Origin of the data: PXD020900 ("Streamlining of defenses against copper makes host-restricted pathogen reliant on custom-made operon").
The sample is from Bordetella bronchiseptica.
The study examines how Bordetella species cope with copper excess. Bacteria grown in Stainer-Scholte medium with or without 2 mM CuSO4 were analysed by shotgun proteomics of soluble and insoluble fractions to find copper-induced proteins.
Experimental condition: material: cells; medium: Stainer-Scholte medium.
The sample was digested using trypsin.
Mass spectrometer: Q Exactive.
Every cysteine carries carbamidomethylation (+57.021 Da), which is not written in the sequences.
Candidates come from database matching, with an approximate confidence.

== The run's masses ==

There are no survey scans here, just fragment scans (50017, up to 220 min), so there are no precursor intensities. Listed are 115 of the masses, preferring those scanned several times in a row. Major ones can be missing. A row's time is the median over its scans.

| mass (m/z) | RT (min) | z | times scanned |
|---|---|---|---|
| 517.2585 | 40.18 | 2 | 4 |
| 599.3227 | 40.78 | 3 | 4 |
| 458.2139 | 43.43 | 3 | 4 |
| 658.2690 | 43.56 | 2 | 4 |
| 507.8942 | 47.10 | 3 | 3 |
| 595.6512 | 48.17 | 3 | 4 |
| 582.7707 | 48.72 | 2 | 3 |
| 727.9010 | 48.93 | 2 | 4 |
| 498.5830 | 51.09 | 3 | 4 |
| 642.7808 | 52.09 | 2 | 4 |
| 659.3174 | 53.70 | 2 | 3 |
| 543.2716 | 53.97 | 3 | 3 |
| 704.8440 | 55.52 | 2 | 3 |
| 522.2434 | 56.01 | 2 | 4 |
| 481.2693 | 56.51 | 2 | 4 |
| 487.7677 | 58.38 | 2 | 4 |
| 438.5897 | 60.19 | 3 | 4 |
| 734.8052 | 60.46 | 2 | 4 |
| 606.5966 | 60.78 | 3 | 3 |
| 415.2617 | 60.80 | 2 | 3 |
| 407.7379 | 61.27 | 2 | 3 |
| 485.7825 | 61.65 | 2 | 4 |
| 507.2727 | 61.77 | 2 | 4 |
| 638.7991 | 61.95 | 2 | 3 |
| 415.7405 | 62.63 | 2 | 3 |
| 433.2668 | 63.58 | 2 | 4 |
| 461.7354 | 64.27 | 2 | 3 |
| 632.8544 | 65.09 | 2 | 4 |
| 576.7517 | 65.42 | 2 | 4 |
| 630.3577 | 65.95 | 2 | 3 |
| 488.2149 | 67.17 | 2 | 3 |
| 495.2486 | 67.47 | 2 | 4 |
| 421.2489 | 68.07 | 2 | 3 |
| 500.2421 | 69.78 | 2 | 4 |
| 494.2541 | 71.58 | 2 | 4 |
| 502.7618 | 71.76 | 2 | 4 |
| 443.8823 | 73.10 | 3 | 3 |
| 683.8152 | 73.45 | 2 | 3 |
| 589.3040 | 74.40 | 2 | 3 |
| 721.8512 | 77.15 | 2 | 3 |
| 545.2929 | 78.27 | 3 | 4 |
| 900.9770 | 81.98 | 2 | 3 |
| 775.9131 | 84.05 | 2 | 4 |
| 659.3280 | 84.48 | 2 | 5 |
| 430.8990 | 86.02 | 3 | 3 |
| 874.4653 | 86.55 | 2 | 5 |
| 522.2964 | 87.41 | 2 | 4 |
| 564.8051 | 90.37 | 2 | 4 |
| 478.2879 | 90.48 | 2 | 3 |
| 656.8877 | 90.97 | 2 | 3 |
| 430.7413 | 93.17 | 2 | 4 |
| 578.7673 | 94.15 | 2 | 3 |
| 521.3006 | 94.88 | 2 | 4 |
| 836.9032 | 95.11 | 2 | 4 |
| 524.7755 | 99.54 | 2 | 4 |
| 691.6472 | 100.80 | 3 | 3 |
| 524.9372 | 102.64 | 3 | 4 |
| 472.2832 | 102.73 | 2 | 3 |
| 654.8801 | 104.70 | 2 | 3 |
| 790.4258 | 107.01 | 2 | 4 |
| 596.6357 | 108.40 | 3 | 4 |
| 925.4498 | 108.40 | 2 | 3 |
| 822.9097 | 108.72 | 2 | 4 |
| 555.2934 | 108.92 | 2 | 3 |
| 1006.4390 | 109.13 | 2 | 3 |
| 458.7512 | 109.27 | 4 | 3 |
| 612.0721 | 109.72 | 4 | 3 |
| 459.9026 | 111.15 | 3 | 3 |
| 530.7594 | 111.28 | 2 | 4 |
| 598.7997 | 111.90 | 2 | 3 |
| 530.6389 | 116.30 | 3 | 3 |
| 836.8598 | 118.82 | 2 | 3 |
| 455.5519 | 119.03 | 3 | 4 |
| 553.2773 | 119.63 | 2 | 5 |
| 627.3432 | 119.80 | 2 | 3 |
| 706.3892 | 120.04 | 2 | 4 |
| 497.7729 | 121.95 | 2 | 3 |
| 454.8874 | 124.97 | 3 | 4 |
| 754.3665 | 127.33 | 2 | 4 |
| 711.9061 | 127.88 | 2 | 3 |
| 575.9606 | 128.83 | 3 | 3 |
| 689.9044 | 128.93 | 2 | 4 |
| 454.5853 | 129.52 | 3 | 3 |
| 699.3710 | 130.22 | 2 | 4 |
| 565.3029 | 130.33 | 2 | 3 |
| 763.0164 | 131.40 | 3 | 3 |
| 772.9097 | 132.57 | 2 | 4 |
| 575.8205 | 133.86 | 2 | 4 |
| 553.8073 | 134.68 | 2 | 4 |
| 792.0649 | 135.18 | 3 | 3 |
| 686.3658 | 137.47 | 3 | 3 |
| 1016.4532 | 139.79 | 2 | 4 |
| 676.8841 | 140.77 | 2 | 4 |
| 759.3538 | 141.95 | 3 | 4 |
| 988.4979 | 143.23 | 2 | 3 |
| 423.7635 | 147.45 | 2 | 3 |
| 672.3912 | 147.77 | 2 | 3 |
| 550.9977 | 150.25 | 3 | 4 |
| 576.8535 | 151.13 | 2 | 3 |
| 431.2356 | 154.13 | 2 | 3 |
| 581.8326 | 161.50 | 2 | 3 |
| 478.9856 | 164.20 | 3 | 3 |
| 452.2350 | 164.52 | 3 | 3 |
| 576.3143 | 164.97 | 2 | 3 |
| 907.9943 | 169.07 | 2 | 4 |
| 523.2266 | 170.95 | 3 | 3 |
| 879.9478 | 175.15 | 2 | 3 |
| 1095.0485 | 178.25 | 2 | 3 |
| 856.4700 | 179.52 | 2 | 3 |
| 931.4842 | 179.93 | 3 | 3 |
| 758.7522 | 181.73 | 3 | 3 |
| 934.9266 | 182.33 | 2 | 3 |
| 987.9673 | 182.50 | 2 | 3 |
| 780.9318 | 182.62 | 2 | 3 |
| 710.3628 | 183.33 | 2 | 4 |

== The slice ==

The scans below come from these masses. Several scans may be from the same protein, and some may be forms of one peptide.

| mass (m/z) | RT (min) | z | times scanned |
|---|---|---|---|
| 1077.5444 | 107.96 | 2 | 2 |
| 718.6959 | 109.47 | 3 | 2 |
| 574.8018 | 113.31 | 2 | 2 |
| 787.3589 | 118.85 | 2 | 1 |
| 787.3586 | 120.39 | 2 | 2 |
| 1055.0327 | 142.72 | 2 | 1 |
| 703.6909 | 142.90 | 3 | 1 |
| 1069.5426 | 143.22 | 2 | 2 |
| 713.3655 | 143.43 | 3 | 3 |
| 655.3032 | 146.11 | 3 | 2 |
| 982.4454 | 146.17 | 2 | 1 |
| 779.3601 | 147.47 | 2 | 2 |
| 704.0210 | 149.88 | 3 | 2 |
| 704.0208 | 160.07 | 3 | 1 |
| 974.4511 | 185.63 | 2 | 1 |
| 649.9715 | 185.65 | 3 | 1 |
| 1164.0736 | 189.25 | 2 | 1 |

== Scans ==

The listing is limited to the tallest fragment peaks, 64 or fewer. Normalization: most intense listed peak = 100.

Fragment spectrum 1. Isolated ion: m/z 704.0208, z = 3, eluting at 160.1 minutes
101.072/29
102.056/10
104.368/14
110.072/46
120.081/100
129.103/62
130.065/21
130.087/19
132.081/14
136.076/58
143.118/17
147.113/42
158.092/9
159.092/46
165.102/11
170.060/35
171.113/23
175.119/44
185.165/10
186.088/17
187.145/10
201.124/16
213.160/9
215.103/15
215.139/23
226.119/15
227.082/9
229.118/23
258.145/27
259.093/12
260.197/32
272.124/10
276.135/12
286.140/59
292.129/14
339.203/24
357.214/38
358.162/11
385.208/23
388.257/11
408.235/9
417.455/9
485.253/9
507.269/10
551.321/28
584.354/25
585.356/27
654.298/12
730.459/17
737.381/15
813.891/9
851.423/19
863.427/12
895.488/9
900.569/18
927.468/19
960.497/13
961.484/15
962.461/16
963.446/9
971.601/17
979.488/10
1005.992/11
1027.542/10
Potential peptides:
- VN[+0.9840]GLVEEFNKQNADYQIK 99%
Protein: sn-glycerol-3-phosphate-binding periplasmic protein UgpB (L490_2727, A0ABR4RK66)
Fragment matches: 101.07 imm. Q, 102.06 imm. E, 120.08 imm. F, 129.10 y1-H2O, 130.09 y1-NH3, 136.08 imm. Y, 147.11 y1, 215.10 b2, 260.20 y2, 272.12 b3, 286.14 int N[+0.9840]GL, 357.21 a4, 358.16 int VEE, 385.21 b4, 388.26 y3, 551.32 y4, 737.38 y6, 813.89 y13 2+, 851.42 y7, 863.43 y14 2+, 962.46 y8-NH3, 979.49 y8, 1005.99 y17 2+

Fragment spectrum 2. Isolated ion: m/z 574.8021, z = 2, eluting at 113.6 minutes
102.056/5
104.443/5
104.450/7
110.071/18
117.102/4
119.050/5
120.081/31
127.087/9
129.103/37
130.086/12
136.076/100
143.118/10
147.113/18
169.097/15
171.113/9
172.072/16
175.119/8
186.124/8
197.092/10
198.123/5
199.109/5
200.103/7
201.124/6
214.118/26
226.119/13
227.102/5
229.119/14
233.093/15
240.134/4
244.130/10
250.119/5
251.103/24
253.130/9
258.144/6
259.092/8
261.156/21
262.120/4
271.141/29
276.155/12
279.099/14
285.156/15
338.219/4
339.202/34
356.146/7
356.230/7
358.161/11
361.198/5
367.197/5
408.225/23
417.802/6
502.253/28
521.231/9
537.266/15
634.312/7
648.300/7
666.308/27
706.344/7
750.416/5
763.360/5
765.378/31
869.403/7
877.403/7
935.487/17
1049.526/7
Potential peptides:
- VNGLVEEFNK 99%
Protein: sn-glycerol-3-phosphate-binding periplasmic protein UgpB (L490_2727, A0ABR4RK66)
Fragment matches: 102.06 imm. E, 120.08 imm. F, 129.10 y1-H2O, 130.09 y1-NH3, 147.11 y1, 186.12 a2, 197.09 b2-NH3, 214.12 b2, 244.13 y2-NH3, 253.13 b3-H2O, 261.16 y2, 271.14 b3, 285.16 int NGL, 358.16 int VEE, 367.20 b4-NH3, 408.23 y3, 537.27 y4, 648.30 y5-H2O, 666.31 y5, 765.38 y6, 935.49 y8, 1049.53 y9

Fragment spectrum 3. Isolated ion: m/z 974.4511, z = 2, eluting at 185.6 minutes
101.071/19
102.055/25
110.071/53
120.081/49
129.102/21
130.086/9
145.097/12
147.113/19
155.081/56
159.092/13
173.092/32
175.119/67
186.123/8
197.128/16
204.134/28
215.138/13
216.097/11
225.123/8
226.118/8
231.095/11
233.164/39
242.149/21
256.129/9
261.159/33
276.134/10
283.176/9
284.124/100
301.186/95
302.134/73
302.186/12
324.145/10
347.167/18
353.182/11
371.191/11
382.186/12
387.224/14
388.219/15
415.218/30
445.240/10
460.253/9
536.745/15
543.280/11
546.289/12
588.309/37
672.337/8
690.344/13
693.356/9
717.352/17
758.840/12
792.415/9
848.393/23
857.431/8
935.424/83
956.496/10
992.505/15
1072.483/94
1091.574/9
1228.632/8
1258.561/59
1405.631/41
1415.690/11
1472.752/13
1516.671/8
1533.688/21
Potential peptides:
- ATEIQFWHSMEGALGDR 99%
Protein: sn-glycerol-3-phosphate-binding periplasmic protein UgpB (L490_2727, A0ABR4RK66)
Fragment matches: 101.07 imm. Q, 102.06 imm. E, 110.07 imm. H, 120.08 imm. F, 145.10 a2, 155.08 b2-H2O, 159.09 imm. W, 173.09 b2, 175.12 y1, 242.15 int IQ, 276.13 int QF, 284.12 b3-H2O, 302.13 b3, 324.15 int WH, 347.17 y3, 353.18 int EIQ-H2O, 371.19 int EIQ, 387.22 a4, 415.22 b4, 460.25 y4, 536.75 y10 2+, 543.28 b5, 588.31 y6, 672.34 b6-H2O, 690.34 b6, 717.35 y7, 758.84 y13-NH3 2+, 848.39 y8, 935.42 y9, 1072.48 y10, 1258.56 y11, 1405.63 y12, 1516.67 y13-NH3, 1533.69 y13

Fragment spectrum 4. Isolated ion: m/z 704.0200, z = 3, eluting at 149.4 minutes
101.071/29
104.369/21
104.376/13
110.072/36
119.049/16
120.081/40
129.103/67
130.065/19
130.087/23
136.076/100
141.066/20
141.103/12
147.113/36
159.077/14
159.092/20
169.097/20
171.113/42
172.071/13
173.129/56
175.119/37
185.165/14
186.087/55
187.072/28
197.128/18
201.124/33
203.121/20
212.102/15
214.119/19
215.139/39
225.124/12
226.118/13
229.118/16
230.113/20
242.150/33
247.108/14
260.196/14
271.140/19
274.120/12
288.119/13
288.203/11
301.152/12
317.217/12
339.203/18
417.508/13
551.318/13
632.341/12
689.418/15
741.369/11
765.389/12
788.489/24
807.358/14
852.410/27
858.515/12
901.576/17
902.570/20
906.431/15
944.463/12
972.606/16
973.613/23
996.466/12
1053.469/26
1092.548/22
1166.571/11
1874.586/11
The same precursor as scan 1, but 11 min earlier. A modification may sit on another residue here, which would move the fragments between the two sites. Recurring here: scan 1's y1, y2 and y4.
Potential peptides:
- VNGLVEEFNKQN[+0.9840]ADYQIK 70%
- something else 30%
Protein: sn-glycerol-3-phosphate-binding periplasmic protein UgpB (L490_2727, A0ABR4RK66), if the peptide is right
Fragment matches: 101.07 imm. Q, 120.08 imm. F, 129.10 y1-H2O, 130.09 y1-NH3, 136.08 imm. Y, 147.11 y1, 214.12 b2, 260.20 y2, 271.14 b3, 551.32 y4, 741.37 b7, 852.41 y7

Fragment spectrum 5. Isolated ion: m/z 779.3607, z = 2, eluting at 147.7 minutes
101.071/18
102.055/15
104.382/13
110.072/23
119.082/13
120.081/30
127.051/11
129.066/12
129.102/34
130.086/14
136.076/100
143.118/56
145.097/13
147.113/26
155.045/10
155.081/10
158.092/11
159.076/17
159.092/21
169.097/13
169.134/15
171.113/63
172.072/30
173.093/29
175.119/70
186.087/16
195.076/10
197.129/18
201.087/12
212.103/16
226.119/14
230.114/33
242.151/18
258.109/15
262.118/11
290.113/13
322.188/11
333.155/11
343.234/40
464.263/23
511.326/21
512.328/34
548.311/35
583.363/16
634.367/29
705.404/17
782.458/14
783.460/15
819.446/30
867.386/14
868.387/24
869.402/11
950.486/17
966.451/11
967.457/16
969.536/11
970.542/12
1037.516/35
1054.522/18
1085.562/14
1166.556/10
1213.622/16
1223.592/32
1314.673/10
Potential peptides:
- GNYGESMNAGIAAFR 99%
Protein: sn-glycerol-3-phosphate-binding periplasmic protein UgpB (L490_2727, A0ABR4RK66)
Fragment matches: 102.06 imm. E, 120.08 imm. F, 136.08 imm. Y, 155.05 b2-NH3, 158.09 y1-NH3, 172.07 b2, 175.12 y1, 242.15 int AGI, 322.19 y2, 464.26 y4, 634.37 y6, 705.40 y7, 819.45 y8, 950.49 y9, 1037.52 y10, 1166.56 y11, 1223.59 y12

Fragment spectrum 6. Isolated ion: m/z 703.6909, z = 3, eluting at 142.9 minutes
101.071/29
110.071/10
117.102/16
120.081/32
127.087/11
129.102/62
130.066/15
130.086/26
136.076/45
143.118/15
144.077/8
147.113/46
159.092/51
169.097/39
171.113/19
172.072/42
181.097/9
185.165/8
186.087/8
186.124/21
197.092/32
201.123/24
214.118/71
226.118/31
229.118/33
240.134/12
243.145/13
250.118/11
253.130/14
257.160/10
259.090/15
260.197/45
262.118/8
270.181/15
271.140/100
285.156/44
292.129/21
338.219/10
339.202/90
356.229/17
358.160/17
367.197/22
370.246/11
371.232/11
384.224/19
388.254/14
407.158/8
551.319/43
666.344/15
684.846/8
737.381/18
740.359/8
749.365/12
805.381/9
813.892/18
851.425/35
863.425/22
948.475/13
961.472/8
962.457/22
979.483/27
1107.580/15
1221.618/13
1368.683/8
Compared with scan 1, the neutral mass is about 0.99 Da lighter. Shared peaks include scan 1's y2, y3, y4, y6, y7, y8, y13 2+ and y14 2+. Moved by the same mass: that scan's b2 to 214.12, b3 to 271.14, b4 to 384.22.
Potential peptides:
- VNGLVEEFNKQNADYQIK 99%
Protein: sn-glycerol-3-phosphate-binding periplasmic protein UgpB (L490_2727, A0ABR4RK66)
Fragment matches: 101.07 imm. Q, 120.08 imm. F, 129.10 y1-H2O, 130.09 y1-NH3, 136.08 imm. Y, 143.12 int GL-CO, 144.08 int NG-CO, 147.11 y1, 171.11 int GL, 172.07 int NG, 186.09 int NA, 186.12 a2, 197.09 b2-NH3, 201.12 int VE-CO, 214.12 b2, 229.12 int VE, 243.15 a3, 253.13 b3-H2O, 257.16 int KQ, 259.09 int EE, 260.20 y2, 262.12 int FN, 270.18 int GLV, 271.14 b3, 285.16 int NGL, 292.13 int YQ, 356.23 a4, 358.16 int VEE, 367.20 b4-NH3, 370.25 y3-H2O, 371.23 y3-NH3, 384.22 b4, 388.25 y3, 407.16 int DYQ, 551.32 y4, 666.34 y5, 684.85 y11 2+, 737.38 y6, 740.36 y12-H2O 2+, 749.37 y12 2+, 805.38 y13-NH3 2+, 813.89 y13 2+, 851.43 y7, 863.43 y14 2+, 948.48 y16 2+, 961.47 y8-H2O, 962.46 y8-NH3, 979.48 y8, 1107.58 y9, 1221.62 y10, 1368.68 y11

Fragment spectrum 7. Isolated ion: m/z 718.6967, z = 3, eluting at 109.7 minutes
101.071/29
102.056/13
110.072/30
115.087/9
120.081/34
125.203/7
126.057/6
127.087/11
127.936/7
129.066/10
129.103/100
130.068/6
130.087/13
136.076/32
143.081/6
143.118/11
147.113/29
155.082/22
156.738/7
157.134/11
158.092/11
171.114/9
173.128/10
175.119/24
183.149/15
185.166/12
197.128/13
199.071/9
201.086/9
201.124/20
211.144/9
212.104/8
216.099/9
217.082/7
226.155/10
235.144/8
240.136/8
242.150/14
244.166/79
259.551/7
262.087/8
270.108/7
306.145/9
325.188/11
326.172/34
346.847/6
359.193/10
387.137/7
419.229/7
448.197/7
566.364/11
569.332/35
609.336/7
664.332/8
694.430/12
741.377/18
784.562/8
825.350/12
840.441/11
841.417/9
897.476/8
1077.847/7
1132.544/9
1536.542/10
Potential peptides:
- GAIKPVQQM[+15.9949]SEEVGDPIDPK 99%
Protein: sn-glycerol-3-phosphate-binding periplasmic protein UgpB (L490_2727, A0ABR4RK66)
Fragment matches: 101.07 a2, 102.06 imm. E, 129.07 b2, 129.10 y1-H2O, 130.09 y1-NH3, 147.11 y1, 226.16 y2-H2O, 242.15 b3, 244.17 y2, 270.11 int GDP, 325.19 int PVQ, 326.17 int DPI, 359.19 y3, 566.36 b6, 569.33 y5, 694.43 b7, 741.38 y7, 840.44 y8

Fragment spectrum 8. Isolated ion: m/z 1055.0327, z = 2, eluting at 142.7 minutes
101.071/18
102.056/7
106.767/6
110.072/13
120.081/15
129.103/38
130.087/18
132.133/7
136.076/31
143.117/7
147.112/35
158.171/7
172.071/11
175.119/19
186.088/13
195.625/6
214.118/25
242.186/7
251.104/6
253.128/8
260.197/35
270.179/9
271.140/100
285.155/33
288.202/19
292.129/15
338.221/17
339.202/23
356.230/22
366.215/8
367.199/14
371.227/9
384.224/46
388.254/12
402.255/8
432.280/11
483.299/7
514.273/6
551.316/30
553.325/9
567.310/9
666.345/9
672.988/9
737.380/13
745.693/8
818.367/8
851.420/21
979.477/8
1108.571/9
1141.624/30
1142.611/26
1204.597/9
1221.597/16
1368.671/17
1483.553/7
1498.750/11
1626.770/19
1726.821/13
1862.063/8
The same neutral mass as scan 6, at another charge and at about the same time. Recurring here: scan 6's y2, y3, y4, y5, y6, y7, y8 and y11.
Potential peptides:
- VNGLVEEFNKQNADYQIK 99%
Protein: sn-glycerol-3-phosphate-binding periplasmic protein UgpB (L490_2727, A0ABR4RK66)
Fragment matches: 101.07 imm. Q, 102.06 imm. E, 120.08 imm. F, 129.10 y1-H2O, 130.09 y1-NH3, 136.08 imm. Y, 147.11 y1, 172.07 int NG, 186.09 int NA, 214.12 b2, 242.19 y2-H2O, 253.13 b3-H2O, 260.20 y2, 270.18 int GLV, 271.14 b3, 285.16 int NGL, 292.13 int YQ, 356.23 a4, 366.22 b4-H2O, 367.20 b4-NH3, 371.23 y3-NH3, 384.22 b4, 388.25 y3, 483.30 b5, 551.32 y4, 666.35 y5, 737.38 y6, 851.42 y7, 979.48 y8, 1204.60 y10-NH3, 1368.67 y11, 1626.77 y13

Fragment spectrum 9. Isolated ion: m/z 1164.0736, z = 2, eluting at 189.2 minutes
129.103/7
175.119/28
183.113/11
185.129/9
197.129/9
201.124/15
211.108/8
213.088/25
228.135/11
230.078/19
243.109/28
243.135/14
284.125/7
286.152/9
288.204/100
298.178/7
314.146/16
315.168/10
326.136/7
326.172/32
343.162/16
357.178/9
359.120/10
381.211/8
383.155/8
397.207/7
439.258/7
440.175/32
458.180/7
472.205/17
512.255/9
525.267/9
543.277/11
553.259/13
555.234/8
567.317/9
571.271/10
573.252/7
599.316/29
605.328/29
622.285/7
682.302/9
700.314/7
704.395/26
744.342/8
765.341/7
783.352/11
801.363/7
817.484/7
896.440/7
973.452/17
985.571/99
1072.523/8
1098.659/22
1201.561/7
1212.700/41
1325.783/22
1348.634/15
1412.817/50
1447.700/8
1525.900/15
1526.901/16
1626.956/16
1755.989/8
Potential peptides:
- AGNAPDILQVFEVGTATMMYAK 90%
Protein: sn-glycerol-3-phosphate-binding periplasmic protein UgpB (L490_2727, A0ABR4RK66)
Fragment matches: 129.10 y1-H2O, 201.12 y2-NH3, 243.11 b3, 286.15 a4, 314.15 b4, 381.21 y3, 512.26 y4, 622.29 b7-NH3, 744.34 y6, 973.45 y9, 1072.52 y10, 1201.56 y11, 1348.63 y12, 1447.70 y13
Probably co-isolated: EVDGGLETLSLNLPAIVTTDLR (2+, m/z 1163.63): 175.12 y1, 288.20 y2, 571.27 b6, 605.33 y5, 700.31 b7, 704.40 y6, 801.36 b8, 817.48 y7, 985.57 y9, 1098.66 y10, 1212.70 y11, 1325.78 y12, 1412.82 y13, 1525.90 y14, 1626.96 y15, 1755.99 y16

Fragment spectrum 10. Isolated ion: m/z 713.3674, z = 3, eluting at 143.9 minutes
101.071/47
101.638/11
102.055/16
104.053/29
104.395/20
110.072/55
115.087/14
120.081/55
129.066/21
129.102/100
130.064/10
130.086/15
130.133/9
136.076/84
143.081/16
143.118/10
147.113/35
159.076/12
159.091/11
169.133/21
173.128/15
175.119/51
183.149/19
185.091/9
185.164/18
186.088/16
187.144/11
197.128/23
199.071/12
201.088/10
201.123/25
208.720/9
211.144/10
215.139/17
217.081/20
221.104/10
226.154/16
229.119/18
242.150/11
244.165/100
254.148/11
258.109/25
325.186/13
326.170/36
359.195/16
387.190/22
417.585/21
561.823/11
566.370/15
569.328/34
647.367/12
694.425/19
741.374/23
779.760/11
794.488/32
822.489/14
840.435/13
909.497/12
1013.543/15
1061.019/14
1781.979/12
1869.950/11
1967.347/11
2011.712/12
Relative to scan 7, this peptide measures about 15.99 Da lighter. Recurring here: that scan's b6, b7, y1, y2, y3, y5, y7 and y8.
Potential peptides:
- GAIKPVQQMSEEVGDPIDPK 99%
Protein: sn-glycerol-3-phosphate-binding periplasmic protein UgpB (L490_2727, A0ABR4RK66)
Fragment matches: 101.07 a2, 102.06 imm. E, 104.05 imm. M, 129.07 b2, 129.10 y1-H2O, 130.09 y1-NH3, 147.11 y1, 226.15 y2-H2O, 242.15 b3, 244.17 y2, 325.19 int PVQ, 326.17 int DPI, 359.20 y3, 566.37 b6, 569.33 y5, 694.43 b7, 741.37 y7, 794.49 a8, 822.49 b8, 840.44 y8

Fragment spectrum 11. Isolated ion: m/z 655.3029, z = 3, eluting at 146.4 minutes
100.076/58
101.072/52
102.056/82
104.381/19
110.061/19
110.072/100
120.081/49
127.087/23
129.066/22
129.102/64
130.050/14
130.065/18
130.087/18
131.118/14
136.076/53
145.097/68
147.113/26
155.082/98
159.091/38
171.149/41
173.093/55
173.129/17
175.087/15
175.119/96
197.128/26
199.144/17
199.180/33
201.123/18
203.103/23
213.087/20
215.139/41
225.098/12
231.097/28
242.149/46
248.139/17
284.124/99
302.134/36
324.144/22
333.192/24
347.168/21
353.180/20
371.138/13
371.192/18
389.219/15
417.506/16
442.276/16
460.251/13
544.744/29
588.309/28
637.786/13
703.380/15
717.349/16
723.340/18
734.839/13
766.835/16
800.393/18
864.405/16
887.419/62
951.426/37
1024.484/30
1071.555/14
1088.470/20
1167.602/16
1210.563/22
Compared with scan 3, this peptide measures about 16.00 Da heavier. Shared peaks include scan 3's b2, b3, y1, y3, y4, y6 and y7. Shifted by that mass, divided by the ion's charge: that scan's y8 to 864.41, y9 to 951.43, y10 to 1088.47, y10 2+ to 544.74.
Potential peptides:
- ATEIQFWHSM[+15.9949]EGALGDR 99%
Protein: sn-glycerol-3-phosphate-binding periplasmic protein UgpB (L490_2727, A0ABR4RK66)
Fragment matches: 101.07 imm. Q, 102.06 imm. E, 110.07 imm. H, 120.08 imm. F, 129.07 int GA, 145.10 a2, 155.08 b2-H2O, 159.09 imm. W, 173.09 b2, 175.12 y1, 203.10 int TE-CO, 213.09 int TE-H2O, 225.10 int HS, 231.10 int TE, 242.15 int IQ, 284.12 b3-H2O, 302.13 b3, 324.14 int WH, 347.17 y3, 353.18 int EIQ-H2O, 371.19 int EIQ, 389.22 int IQF, 460.25 y4, 544.74 y10 2+, 588.31 y6, 637.79 y11 2+, 717.35 y7, 766.84 y13-NH3 2+, 800.39 y8-CH4SO, 864.41 y8, 887.42 y15-H2O 2+, 951.43 y9, 1024.48 y10-CH4SO, 1088.47 y10, 1210.56 y11-CH4SO

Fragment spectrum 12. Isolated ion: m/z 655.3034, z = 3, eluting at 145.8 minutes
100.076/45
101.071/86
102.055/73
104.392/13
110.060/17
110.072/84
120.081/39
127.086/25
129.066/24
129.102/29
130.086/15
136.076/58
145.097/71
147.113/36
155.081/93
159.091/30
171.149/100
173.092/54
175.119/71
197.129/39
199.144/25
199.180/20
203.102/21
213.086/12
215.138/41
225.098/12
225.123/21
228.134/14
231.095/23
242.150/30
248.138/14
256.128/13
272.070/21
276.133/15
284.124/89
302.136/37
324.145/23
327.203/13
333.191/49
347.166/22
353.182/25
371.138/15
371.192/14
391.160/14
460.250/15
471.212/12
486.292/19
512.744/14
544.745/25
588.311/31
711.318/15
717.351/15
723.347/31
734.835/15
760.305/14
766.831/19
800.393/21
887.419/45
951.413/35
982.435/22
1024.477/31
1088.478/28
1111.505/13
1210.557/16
Same precursor as scan 11. Recurring here: scan 11's y1, y3, y4, y6, y7, y9, y10 and y10 2+.
Potential peptides:
- ATEIQFWHSM[+15.9949]EGALGDR 99%
Protein: sn-glycerol-3-phosphate-binding periplasmic protein UgpB (L490_2727, A0ABR4RK66)
Fragment matches: 101.07 imm. Q, 102.06 imm. E, 110.07 imm. H, 120.08 imm. F, 129.07 int GA, 145.10 a2, 155.08 b2-H2O, 159.09 imm. W, 173.09 b2, 175.12 y1, 203.10 int TE-CO, 213.09 int TE-H2O, 225.10 int HS, 231.10 int TE, 242.15 int IQ, 248.14 int QF-CO, 276.13 int QF, 284.12 b3-H2O, 302.14 b3, 324.15 int WH, 347.17 y3, 353.18 int EIQ-H2O, 371.19 int EIQ, 460.25 y4, 471.21 int FWH, 512.74 y10-CH4SO 2+, 544.75 y10 2+, 588.31 y6, 711.32 y12 2+, 717.35 y7, 766.83 y13-NH3 2+, 800.39 y8-CH4SO, 887.42 y9-CH4SO, 951.41 y9, 1024.48 y10-CH4SO, 1088.48 y10, 1210.56 y11-CH4SO

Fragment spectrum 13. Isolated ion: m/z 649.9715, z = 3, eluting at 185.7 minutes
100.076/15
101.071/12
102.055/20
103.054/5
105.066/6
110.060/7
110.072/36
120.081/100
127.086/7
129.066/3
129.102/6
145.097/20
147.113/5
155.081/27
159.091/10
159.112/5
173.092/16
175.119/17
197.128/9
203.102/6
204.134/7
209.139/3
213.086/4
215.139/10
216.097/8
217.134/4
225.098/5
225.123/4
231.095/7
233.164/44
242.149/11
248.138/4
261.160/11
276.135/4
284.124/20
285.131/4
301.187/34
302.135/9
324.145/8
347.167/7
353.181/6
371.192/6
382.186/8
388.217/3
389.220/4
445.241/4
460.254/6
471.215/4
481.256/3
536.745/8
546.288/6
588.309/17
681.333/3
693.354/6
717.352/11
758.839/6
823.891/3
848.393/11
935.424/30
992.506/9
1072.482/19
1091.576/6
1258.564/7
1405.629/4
The same neutral mass as scan 3, at another charge and at about the same time. Shared peaks include that scan's y6, y7, y8, y9, y10, y10 2+, y11 and y12.
Potential peptides:
- ATEIQFWHSMEGALGDR 99%
Protein: sn-glycerol-3-phosphate-binding periplasmic protein UgpB (L490_2727, A0ABR4RK66)
Fragment matches: 101.07 imm. Q, 102.06 imm. E, 110.07 imm. H, 120.08 imm. F, 129.07 int GA, 145.10 a2, 155.08 b2-H2O, 159.09 imm. W, 173.09 b2, 175.12 y1, 203.10 int TE-CO, 213.09 int TE-H2O, 225.10 int HS, 231.10 int TE, 242.15 int IQ, 248.14 int QF-CO, 276.14 int QF, 284.12 b3-H2O, 302.14 b3, 324.15 int WH, 347.17 y3, 353.18 int EIQ-H2O, 371.19 int EIQ, 389.22 int IQF, 460.25 y4, 471.22 int FWH, 536.75 y10 2+, 588.31 y6, 717.35 y7, 758.84 y13-NH3 2+, 823.89 y14 2+, 848.39 y8, 935.42 y9, 1072.48 y10, 1258.56 y11, 1405.63 y12

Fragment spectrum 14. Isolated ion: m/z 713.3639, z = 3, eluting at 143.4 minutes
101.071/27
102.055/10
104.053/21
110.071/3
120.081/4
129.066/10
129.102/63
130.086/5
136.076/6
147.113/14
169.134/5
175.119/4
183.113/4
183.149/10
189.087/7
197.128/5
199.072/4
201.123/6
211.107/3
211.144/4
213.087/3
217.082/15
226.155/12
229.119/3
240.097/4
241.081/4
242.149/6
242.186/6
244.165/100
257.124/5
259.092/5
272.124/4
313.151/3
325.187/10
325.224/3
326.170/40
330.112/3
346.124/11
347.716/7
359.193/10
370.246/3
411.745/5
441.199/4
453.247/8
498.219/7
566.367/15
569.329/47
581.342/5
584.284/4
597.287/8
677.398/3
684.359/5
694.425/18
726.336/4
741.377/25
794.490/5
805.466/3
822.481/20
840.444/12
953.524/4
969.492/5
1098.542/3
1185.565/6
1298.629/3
The same precursor as scan 10. Shared peaks include that scan's b7, b8, y1, y2, y3, y5, y7 and y8.
Potential peptides:
- GAIKPVQQMSEEVGDPIDPK 99%
Protein: sn-glycerol-3-phosphate-binding periplasmic protein UgpB (L490_2727, A0ABR4RK66)
Fragment matches: 101.07 a2, 102.06 imm. E, 104.05 imm. M, 129.07 b2, 129.10 y1-H2O, 130.09 y1-NH3, 147.11 y1, 169.13 int PV-CO, 183.15 int PI-CO, 189.09 int SE-CO, 197.13 int PV, 199.07 int SE-H2O, 201.12 int EV-CO, 211.11 int EV-H2O, 211.14 int PI, 213.09 int DP, 217.08 int SE, 226.16 y2-H2O, 229.12 int EV, 241.08 int EE-H2O, 242.15 b3, 242.19 int IK, 244.17 y2, 257.12 int QQ, 259.09 int EE, 272.12 int VGD, 325.19 int PVQ, 325.22 int KPV, 326.17 int DPI, 346.12 int SEE, 347.72 b7 2+, 359.19 y3, 370.25 b4, 411.75 b8 2+, 441.20 int DPID, 453.25 int PVQQ, 566.37 b6, 569.33 y5, 584.28 y11-H2O 2+, 677.40 b7-NH3, 684.36 y6, 694.43 b7, 741.38 y7, 794.49 a8, 805.47 b8-NH3, 822.48 b8, 840.44 y8, 953.52 b9, 969.49 y9, 1098.54 y10, 1185.57 y11, 1298.63 b12

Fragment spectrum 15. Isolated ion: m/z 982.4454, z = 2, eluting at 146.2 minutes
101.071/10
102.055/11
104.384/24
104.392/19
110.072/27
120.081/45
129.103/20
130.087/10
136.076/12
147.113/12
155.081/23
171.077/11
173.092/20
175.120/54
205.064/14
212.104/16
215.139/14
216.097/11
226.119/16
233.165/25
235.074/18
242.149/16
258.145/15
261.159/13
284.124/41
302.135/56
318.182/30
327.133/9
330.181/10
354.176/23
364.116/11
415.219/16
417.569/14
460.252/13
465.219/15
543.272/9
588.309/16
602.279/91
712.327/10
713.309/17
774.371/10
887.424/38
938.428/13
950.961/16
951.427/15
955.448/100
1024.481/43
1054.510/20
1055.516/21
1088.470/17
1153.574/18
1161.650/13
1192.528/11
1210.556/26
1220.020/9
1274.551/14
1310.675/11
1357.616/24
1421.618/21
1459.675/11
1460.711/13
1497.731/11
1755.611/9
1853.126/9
Same neutral mass as scan 11, at another charge and at about the same time. Recurring here: scan 11's b2, b3, y1, y4, y6, y9 and y10.
Potential peptides:
- ATEIQFWHSM[+15.9949]EGALGDR 99%
Protein: sn-glycerol-3-phosphate-binding periplasmic protein UgpB (L490_2727, A0ABR4RK66)
Fragment matches: 101.07 imm. Q, 102.06 imm. E, 110.07 imm. H, 120.08 imm. F, 155.08 b2-H2O, 173.09 b2, 175.12 y1, 242.15 int GAL, 284.12 b3-H2O, 302.14 b3, 364.12 int SM[+15.9949]E, 415.22 b4, 460.25 y4, 543.27 b5, 588.31 y6, 887.42 y9-CH4SO, 938.43 y16-NH3 2+, 951.43 y9, 1024.48 y10-CH4SO, 1088.47 y10, 1210.56 y11-CH4SO, 1274.55 y11, 1421.62 y12

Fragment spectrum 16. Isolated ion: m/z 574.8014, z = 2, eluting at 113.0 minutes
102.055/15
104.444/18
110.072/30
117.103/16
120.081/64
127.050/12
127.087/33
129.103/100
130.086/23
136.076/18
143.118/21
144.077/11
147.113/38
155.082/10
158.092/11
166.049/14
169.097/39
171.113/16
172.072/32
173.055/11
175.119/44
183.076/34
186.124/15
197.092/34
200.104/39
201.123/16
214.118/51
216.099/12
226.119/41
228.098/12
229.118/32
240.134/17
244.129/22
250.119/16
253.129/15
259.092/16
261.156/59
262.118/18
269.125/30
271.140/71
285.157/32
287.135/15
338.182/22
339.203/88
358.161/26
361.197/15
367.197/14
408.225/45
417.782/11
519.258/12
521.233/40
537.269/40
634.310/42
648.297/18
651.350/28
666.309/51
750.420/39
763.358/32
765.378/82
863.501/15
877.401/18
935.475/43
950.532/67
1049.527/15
The same precursor as scan 2. Shared peaks include scan 2's y1, y2, y3, y4, y5, y6, y8 and y9.
Potential peptides:
- VNGLVEEFNK 99%
Protein: sn-glycerol-3-phosphate-binding periplasmic protein UgpB (L490_2727, A0ABR4RK66)
Fragment matches: 102.06 imm. E, 120.08 imm. F, 129.10 y1-H2O, 130.09 y1-NH3, 147.11 y1, 186.12 a2, 197.09 b2-NH3, 214.12 b2, 244.13 y2-NH3, 253.13 b3-H2O, 261.16 y2, 271.14 b3, 285.16 int NGL, 358.16 int VEE, 367.20 b4-NH3, 408.23 y3, 519.26 y4-H2O, 537.27 y4, 648.30 y5-H2O, 666.31 y5, 765.38 y6, 935.48 y8, 1049.53 y9
Probably co-isolated: AQSIVIAEYR (2+, m/z 575.32): 175.12 y1, 200.10 b2, 287.14 b3, 338.18 y2, 651.35 y5, 750.42 y6, 863.50 y7, 950.53 y8

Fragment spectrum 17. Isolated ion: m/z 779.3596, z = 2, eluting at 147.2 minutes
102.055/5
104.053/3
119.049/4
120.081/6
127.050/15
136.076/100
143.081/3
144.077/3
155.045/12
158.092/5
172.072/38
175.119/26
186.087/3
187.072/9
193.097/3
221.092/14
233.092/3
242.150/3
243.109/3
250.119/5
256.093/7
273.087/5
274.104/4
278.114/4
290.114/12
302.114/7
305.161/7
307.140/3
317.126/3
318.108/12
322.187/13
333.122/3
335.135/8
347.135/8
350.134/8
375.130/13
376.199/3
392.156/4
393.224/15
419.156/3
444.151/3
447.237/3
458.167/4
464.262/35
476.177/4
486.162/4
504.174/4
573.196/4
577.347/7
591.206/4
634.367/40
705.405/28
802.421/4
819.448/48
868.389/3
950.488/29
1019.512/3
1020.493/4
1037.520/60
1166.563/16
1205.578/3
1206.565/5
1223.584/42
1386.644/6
Same precursor as scan 5. Recurring here: that scan's y4, y6, y7, y8, y9, y10, y11 and y12.
Potential peptides:
- GNYGESMNAGIAAFR 99%
Protein: sn-glycerol-3-phosphate-binding periplasmic protein UgpB (L490_2727, A0ABR4RK66)
Fragment matches: 102.06 imm. E, 104.05 imm. M, 120.08 imm. F, 136.08 imm. Y, 143.08 int AA, 144.08 a2, 155.05 b2-NH3, 158.09 y1-NH3, 172.07 b2, 175.12 y1, 186.09 int NA, 187.07 int GE, 193.10 int YG-CO, 221.09 int YG, 242.15 int AGI, 243.11 int NAG, 250.12 int NY-CO, 256.09 int GES-H2O, 274.10 int GES, 278.11 int NY, 305.16 y2-NH3, 307.14 a3, 317.13 b3-H2O, 318.11 b3-NH3, 322.19 y2, 333.12 int SMN, 335.14 b3, 350.13 int YGE, 375.13 b4-NH3, 376.20 y3-NH3, 392.16 b4, 393.22 y3, 447.24 y4-NH3, 464.26 y4, 504.17 b5-NH3, 577.35 y5, 591.21 b6-NH3, 634.37 y6, 705.41 y7, 802.42 y8-NH3, 819.45 y8, 950.49 y9, 1019.51 y10-H2O, 1020.49 y10-NH3, 1037.52 y10, 1166.56 y11, 1205.58 y12-H2O, 1206.57 y12-NH3, 1223.58 y12, 1386.64 y13

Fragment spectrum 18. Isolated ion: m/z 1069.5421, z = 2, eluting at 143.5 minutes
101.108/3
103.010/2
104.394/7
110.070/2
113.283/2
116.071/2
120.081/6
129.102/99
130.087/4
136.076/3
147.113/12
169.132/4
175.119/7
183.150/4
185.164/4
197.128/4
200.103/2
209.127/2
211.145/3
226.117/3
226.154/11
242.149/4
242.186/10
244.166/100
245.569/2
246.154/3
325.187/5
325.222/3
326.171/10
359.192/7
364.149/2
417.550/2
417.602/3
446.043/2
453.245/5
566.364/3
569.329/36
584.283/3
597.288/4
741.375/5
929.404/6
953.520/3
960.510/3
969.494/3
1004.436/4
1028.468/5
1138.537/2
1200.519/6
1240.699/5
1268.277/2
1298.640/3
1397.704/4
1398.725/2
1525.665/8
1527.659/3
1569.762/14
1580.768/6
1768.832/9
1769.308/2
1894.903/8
The same neutral mass as scan 14, at another charge and at about the same time. Recurring here: scan 14's b9, b12, y1, y2, y3, y5, y7 and y9.
Potential peptides:
- GAIKPVQQMSEEVGDPIDPK 99%
Protein: sn-glycerol-3-phosphate-binding periplasmic protein UgpB (L490_2727, A0ABR4RK66)
Fragment matches: 101.11 imm. K, 129.10 y1-H2O, 130.09 y1-NH3, 147.11 y1, 169.13 int PV-CO, 183.15 int PI-CO, 197.13 int PV, 211.15 int PI, 226.15 y2-H2O, 242.15 b3, 242.19 int IK, 244.17 y2, 325.19 int PVQ, 325.22 int KPV, 326.17 int DPI, 359.19 y3, 453.25 int PVQQ, 566.36 b6, 569.33 y5, 584.28 y11-H2O 2+, 741.38 y7, 953.52 b9, 969.49 y9, 1298.64 b12, 1397.70 b13, 1569.76 b15, 1768.83 y16, 1894.90 b18

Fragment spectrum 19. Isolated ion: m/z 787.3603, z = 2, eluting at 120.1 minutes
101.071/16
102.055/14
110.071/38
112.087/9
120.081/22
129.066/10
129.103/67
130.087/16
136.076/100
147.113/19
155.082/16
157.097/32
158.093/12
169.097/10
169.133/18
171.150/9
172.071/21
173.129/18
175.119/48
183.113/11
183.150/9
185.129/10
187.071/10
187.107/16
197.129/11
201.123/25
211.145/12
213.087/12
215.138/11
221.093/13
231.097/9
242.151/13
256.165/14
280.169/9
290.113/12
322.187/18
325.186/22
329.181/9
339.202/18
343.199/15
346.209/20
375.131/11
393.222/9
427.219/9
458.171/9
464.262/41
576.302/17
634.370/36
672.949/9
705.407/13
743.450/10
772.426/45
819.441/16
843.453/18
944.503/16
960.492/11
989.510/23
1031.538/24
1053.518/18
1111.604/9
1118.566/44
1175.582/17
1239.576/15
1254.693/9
Relative to scan 5, the neutral mass is about 16.00 Da heavier. Shared peaks include scan 5's b2, y1, y2, y4, y6, y7 and y8. Moved by the same mass: scan 5's y10 to 1053.52, y12 to 1239.58.
Potential peptides:
- GNYGESM[+15.9949]NAGIAAFR 99%
Protein: sn-glycerol-3-phosphate-binding periplasmic protein UgpB (L490_2727, A0ABR4RK66)
Fragment matches: 102.06 imm. E, 112.09 imm. R-NH3, 120.08 imm. F, 136.08 imm. Y, 158.09 y1-NH3, 172.07 b2, 175.12 y1, 242.15 int AGI, 256.17 int IAA, 322.19 y2, 375.13 b4-NH3, 393.22 y3, 464.26 y4, 634.37 y6, 705.41 y7, 819.44 y8, 989.51 y10-CH4SO, 1053.52 y10, 1118.57 y11-CH4SO, 1175.58 y12-CH4SO, 1239.58 y12

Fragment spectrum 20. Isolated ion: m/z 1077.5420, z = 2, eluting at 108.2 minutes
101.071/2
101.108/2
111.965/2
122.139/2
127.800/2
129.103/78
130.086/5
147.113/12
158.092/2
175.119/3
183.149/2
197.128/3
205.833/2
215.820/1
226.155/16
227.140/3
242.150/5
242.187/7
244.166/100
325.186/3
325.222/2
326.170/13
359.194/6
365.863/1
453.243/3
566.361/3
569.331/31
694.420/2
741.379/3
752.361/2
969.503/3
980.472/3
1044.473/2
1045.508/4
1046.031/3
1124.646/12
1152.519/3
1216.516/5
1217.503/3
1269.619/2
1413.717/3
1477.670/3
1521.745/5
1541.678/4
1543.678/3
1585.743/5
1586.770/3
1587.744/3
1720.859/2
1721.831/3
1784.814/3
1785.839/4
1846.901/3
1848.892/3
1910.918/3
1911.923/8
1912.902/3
Same neutral mass as scan 7, at another charge, but 2 min earlier. Shared peaks include that scan's b3, b6, b7, y1, y2, y3, y5 and y7.
Potential peptides:
- GAIKPVQQM[+15.9949]SEEVGDPIDPK 99%
Protein: sn-glycerol-3-phosphate-binding periplasmic protein UgpB (L490_2727, A0ABR4RK66)
Fragment matches: 101.07 a2, 101.11 imm. K, 129.10 y1-H2O, 130.09 y1-NH3, 147.11 y1, 197.13 int PV, 226.16 y2-H2O, 227.14 y2-NH3, 242.15 b3, 242.19 int IK, 244.17 y2, 325.19 int PVQ, 325.22 int KPV, 326.17 int DPI, 359.19 y3, 453.24 int PVQQ, 566.36 b6, 569.33 y5, 694.42 b7, 741.38 y7, 969.50 b9, 1413.72 b13, 1521.75 b15-CH4SO, 1585.74 b15, 1784.81 y16, 1910.92 b18, 1912.90 y17

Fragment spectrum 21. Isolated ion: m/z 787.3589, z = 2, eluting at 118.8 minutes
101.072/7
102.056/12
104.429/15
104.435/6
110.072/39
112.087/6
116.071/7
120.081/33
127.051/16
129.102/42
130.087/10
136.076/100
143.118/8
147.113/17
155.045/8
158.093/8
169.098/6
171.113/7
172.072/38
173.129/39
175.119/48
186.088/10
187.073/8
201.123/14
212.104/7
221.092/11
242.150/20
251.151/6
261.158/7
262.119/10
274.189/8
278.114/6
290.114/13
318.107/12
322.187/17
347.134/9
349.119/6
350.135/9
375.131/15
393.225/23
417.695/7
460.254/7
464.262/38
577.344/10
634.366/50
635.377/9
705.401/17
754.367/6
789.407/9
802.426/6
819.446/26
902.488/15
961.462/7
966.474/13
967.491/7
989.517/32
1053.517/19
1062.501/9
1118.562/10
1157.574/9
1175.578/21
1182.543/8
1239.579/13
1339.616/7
Same precursor as scan 19. The peaks in common include scan 19's y2, y3, y4, y6, y7, y8, y10 and y12.
Potential peptides:
- GNYGESM[+15.9949]NAGIAAFR 99%
Protein: sn-glycerol-3-phosphate-binding periplasmic protein UgpB (L490_2727, A0ABR4RK66)
Fragment matches: 102.06 imm. E, 112.09 imm. R-NH3, 120.08 imm. F, 136.08 imm. Y, 143.12 int GI-CO, 155.05 b2-NH3, 158.09 y1-NH3, 171.11 int GI, 172.07 b2, 175.12 y1, 186.09 int NA, 187.07 int GE, 221.09 int YG, 242.15 int AGI, 278.11 int NY, 318.11 b3-NH3, 322.19 y2, 349.12 int SM[+15.9949]N, 350.14 int YGE, 375.13 b4-NH3, 393.23 y3, 464.26 y4, 577.34 y5, 634.37 y6, 705.40 y7, 802.43 y8-NH3, 819.45 y8, 902.49 y9-CH4SO, 966.47 y9, 989.52 y10-CH4SO, 1053.52 y10, 1118.56 y11-CH4SO, 1175.58 y12-CH4SO, 1182.54 y11, 1239.58 y12

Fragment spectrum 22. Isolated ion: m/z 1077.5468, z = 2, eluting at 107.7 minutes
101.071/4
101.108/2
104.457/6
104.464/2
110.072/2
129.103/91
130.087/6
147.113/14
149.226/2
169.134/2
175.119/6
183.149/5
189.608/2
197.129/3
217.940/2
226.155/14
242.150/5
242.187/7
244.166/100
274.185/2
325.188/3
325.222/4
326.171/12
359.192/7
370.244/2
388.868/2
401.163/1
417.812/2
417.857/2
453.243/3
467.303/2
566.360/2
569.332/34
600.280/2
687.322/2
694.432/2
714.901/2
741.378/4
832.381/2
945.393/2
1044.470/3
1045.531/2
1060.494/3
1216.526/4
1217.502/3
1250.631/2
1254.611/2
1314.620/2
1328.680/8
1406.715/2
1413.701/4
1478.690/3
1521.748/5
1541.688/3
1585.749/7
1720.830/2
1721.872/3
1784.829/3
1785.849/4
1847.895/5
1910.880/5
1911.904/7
The same precursor as scan 20. The peaks in common include that scan's b15, b18, y1, y2, y3, y5, y7 and y16.
Potential peptides:
- GAIKPVQQM[+15.9949]SEEVGDPIDPK 99%
Protein: sn-glycerol-3-phosphate-binding periplasmic protein UgpB (L490_2727, A0ABR4RK66)
Fragment matches: 101.07 a2, 101.11 imm. K, 129.10 y1-H2O, 130.09 y1-NH3, 147.11 y1, 169.13 int PV-CO, 197.13 int PV, 226.16 y2-H2O, 242.15 b3, 242.19 int IK, 244.17 y2, 325.19 int PVQ, 325.22 int KPV, 326.17 int DPI, 359.19 y3, 370.24 b4, 453.24 int PVQQ, 467.30 b5, 566.36 b6, 569.33 y5, 600.28 int PVQQM[+15.9949], 694.43 b7, 741.38 y7, 1250.63 b12-CH4SO, 1314.62 b12, 1413.70 b13, 1521.75 b15-CH4SO, 1585.75 b15, 1720.83 y16-CH4SO, 1784.83 y16, 1910.88 b18

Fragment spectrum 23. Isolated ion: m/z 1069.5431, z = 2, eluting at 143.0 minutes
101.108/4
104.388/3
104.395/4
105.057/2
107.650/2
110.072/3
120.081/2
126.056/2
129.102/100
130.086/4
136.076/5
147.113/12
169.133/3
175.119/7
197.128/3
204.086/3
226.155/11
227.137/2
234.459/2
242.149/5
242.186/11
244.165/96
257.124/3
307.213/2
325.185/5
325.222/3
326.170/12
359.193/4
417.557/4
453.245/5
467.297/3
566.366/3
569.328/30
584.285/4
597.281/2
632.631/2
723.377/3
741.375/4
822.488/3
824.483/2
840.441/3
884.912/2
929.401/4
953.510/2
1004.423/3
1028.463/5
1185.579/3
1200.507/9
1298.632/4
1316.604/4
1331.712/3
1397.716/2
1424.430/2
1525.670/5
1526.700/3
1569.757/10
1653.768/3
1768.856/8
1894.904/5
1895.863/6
Same neutral mass as scan 14, in a different charge state and at about the same time. The peaks in common include scan 14's b12, y1, y2, y3, y5, y7, y8 and y11.
Potential peptides:
- GAIKPVQQMSEEVGDPIDPK 99%
Protein: sn-glycerol-3-phosphate-binding periplasmic protein UgpB (L490_2727, A0ABR4RK66)
Fragment matches: 101.11 imm. K, 129.10 y1-H2O, 130.09 y1-NH3, 147.11 y1, 169.13 int PV-CO, 197.13 int PV, 226.16 y2-H2O, 227.14 y2-NH3, 242.15 b3, 242.19 int IK, 244.17 y2, 257.12 int QQ, 325.19 int PVQ, 325.22 int KPV, 326.17 int DPI, 359.19 y3, 453.25 int PVQQ, 467.30 b5, 566.37 b6, 569.33 y5, 584.29 y11-H2O 2+, 723.38 y7-H2O, 741.38 y7, 822.49 b8, 840.44 y8, 884.91 y16 2+, 953.51 b9, 1185.58 y11, 1298.63 b12, 1316.60 y12, 1397.72 b13, 1569.76 b15, 1653.77 y15-H2O, 1768.86 y16, 1894.90 b18

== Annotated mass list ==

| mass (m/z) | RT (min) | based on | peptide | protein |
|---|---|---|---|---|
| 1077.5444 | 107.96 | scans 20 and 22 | GAIKPVQQM[+15.9949]SEEVGDPIDPK | sn-glycerol-3-phosphate-binding periplasmic protein UgpB (A0ABR4RK66) |
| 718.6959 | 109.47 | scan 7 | GAIKPVQQM[+15.9949]SEEVGDPIDPK | sn-glycerol-3-phosphate-binding periplasmic protein UgpB (A0ABR4RK66) |
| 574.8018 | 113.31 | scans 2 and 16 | VNGLVEEFNK | sn-glycerol-3-phosphate-binding periplasmic protein UgpB (A0ABR4RK66) |
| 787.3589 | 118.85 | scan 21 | GNYGESM[+15.9949]NAGIAAFR | sn-glycerol-3-phosphate-binding periplasmic protein UgpB (A0ABR4RK66) |
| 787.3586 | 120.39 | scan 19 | GNYGESM[+15.9949]NAGIAAFR | sn-glycerol-3-phosphate-binding periplasmic protein UgpB (A0ABR4RK66) |
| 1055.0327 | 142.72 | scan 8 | VNGLVEEFNKQNADYQIK | sn-glycerol-3-phosphate-binding periplasmic protein UgpB (A0ABR4RK66) |
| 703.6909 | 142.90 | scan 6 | VNGLVEEFNKQNADYQIK | sn-glycerol-3-phosphate-binding periplasmic protein UgpB (A0ABR4RK66) |
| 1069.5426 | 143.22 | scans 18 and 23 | GAIKPVQQMSEEVGDPIDPK | sn-glycerol-3-phosphate-binding periplasmic protein UgpB (A0ABR4RK66) |
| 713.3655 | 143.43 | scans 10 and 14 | GAIKPVQQMSEEVGDPIDPK | sn-glycerol-3-phosphate-binding periplasmic protein UgpB (A0ABR4RK66) |
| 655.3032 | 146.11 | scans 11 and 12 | ATEIQFWHSM[+15.9949]EGALGDR | sn-glycerol-3-phosphate-binding periplasmic protein UgpB (A0ABR4RK66) |
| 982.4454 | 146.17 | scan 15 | ATEIQFWHSM[+15.9949]EGALGDR | sn-glycerol-3-phosphate-binding periplasmic protein UgpB (A0ABR4RK66) |
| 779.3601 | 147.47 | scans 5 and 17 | GNYGESMNAGIAAFR | sn-glycerol-3-phosphate-binding periplasmic protein UgpB (A0ABR4RK66) |
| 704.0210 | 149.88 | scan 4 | VNGLVEEFNKQN[+0.9840]ADYQIK (uncertain) | sn-glycerol-3-phosphate-binding periplasmic protein UgpB (A0ABR4RK66), if the peptide is right |
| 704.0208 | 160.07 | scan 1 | VN[+0.9840]GLVEEFNKQNADYQIK | sn-glycerol-3-phosphate-binding periplasmic protein UgpB (A0ABR4RK66) |
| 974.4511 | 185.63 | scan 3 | ATEIQFWHSMEGALGDR | sn-glycerol-3-phosphate-binding periplasmic protein UgpB (A0ABR4RK66) |
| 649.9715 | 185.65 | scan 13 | ATEIQFWHSMEGALGDR | sn-glycerol-3-phosphate-binding periplasmic protein UgpB (A0ABR4RK66) |
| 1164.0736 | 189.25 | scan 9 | AGNAPDILQVFEVGTATMMYAK | sn-glycerol-3-phosphate-binding periplasmic protein UgpB (A0ABR4RK66) |

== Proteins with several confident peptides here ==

- Scans 1, 2, 3, 5, 6, 7, 8, 9, 10, 11, 12, 13, 14, 15, 16, 17, 18, 19, 20, 21, 22 and 23: 6 peptides of sn-glycerol-3-phosphate-binding periplasmic protein UgpB (L490_2727, A0ABR4RK66). These scans cover residues 25-59 and 64-120 of its 437 residues. Scan 4 may belong here too.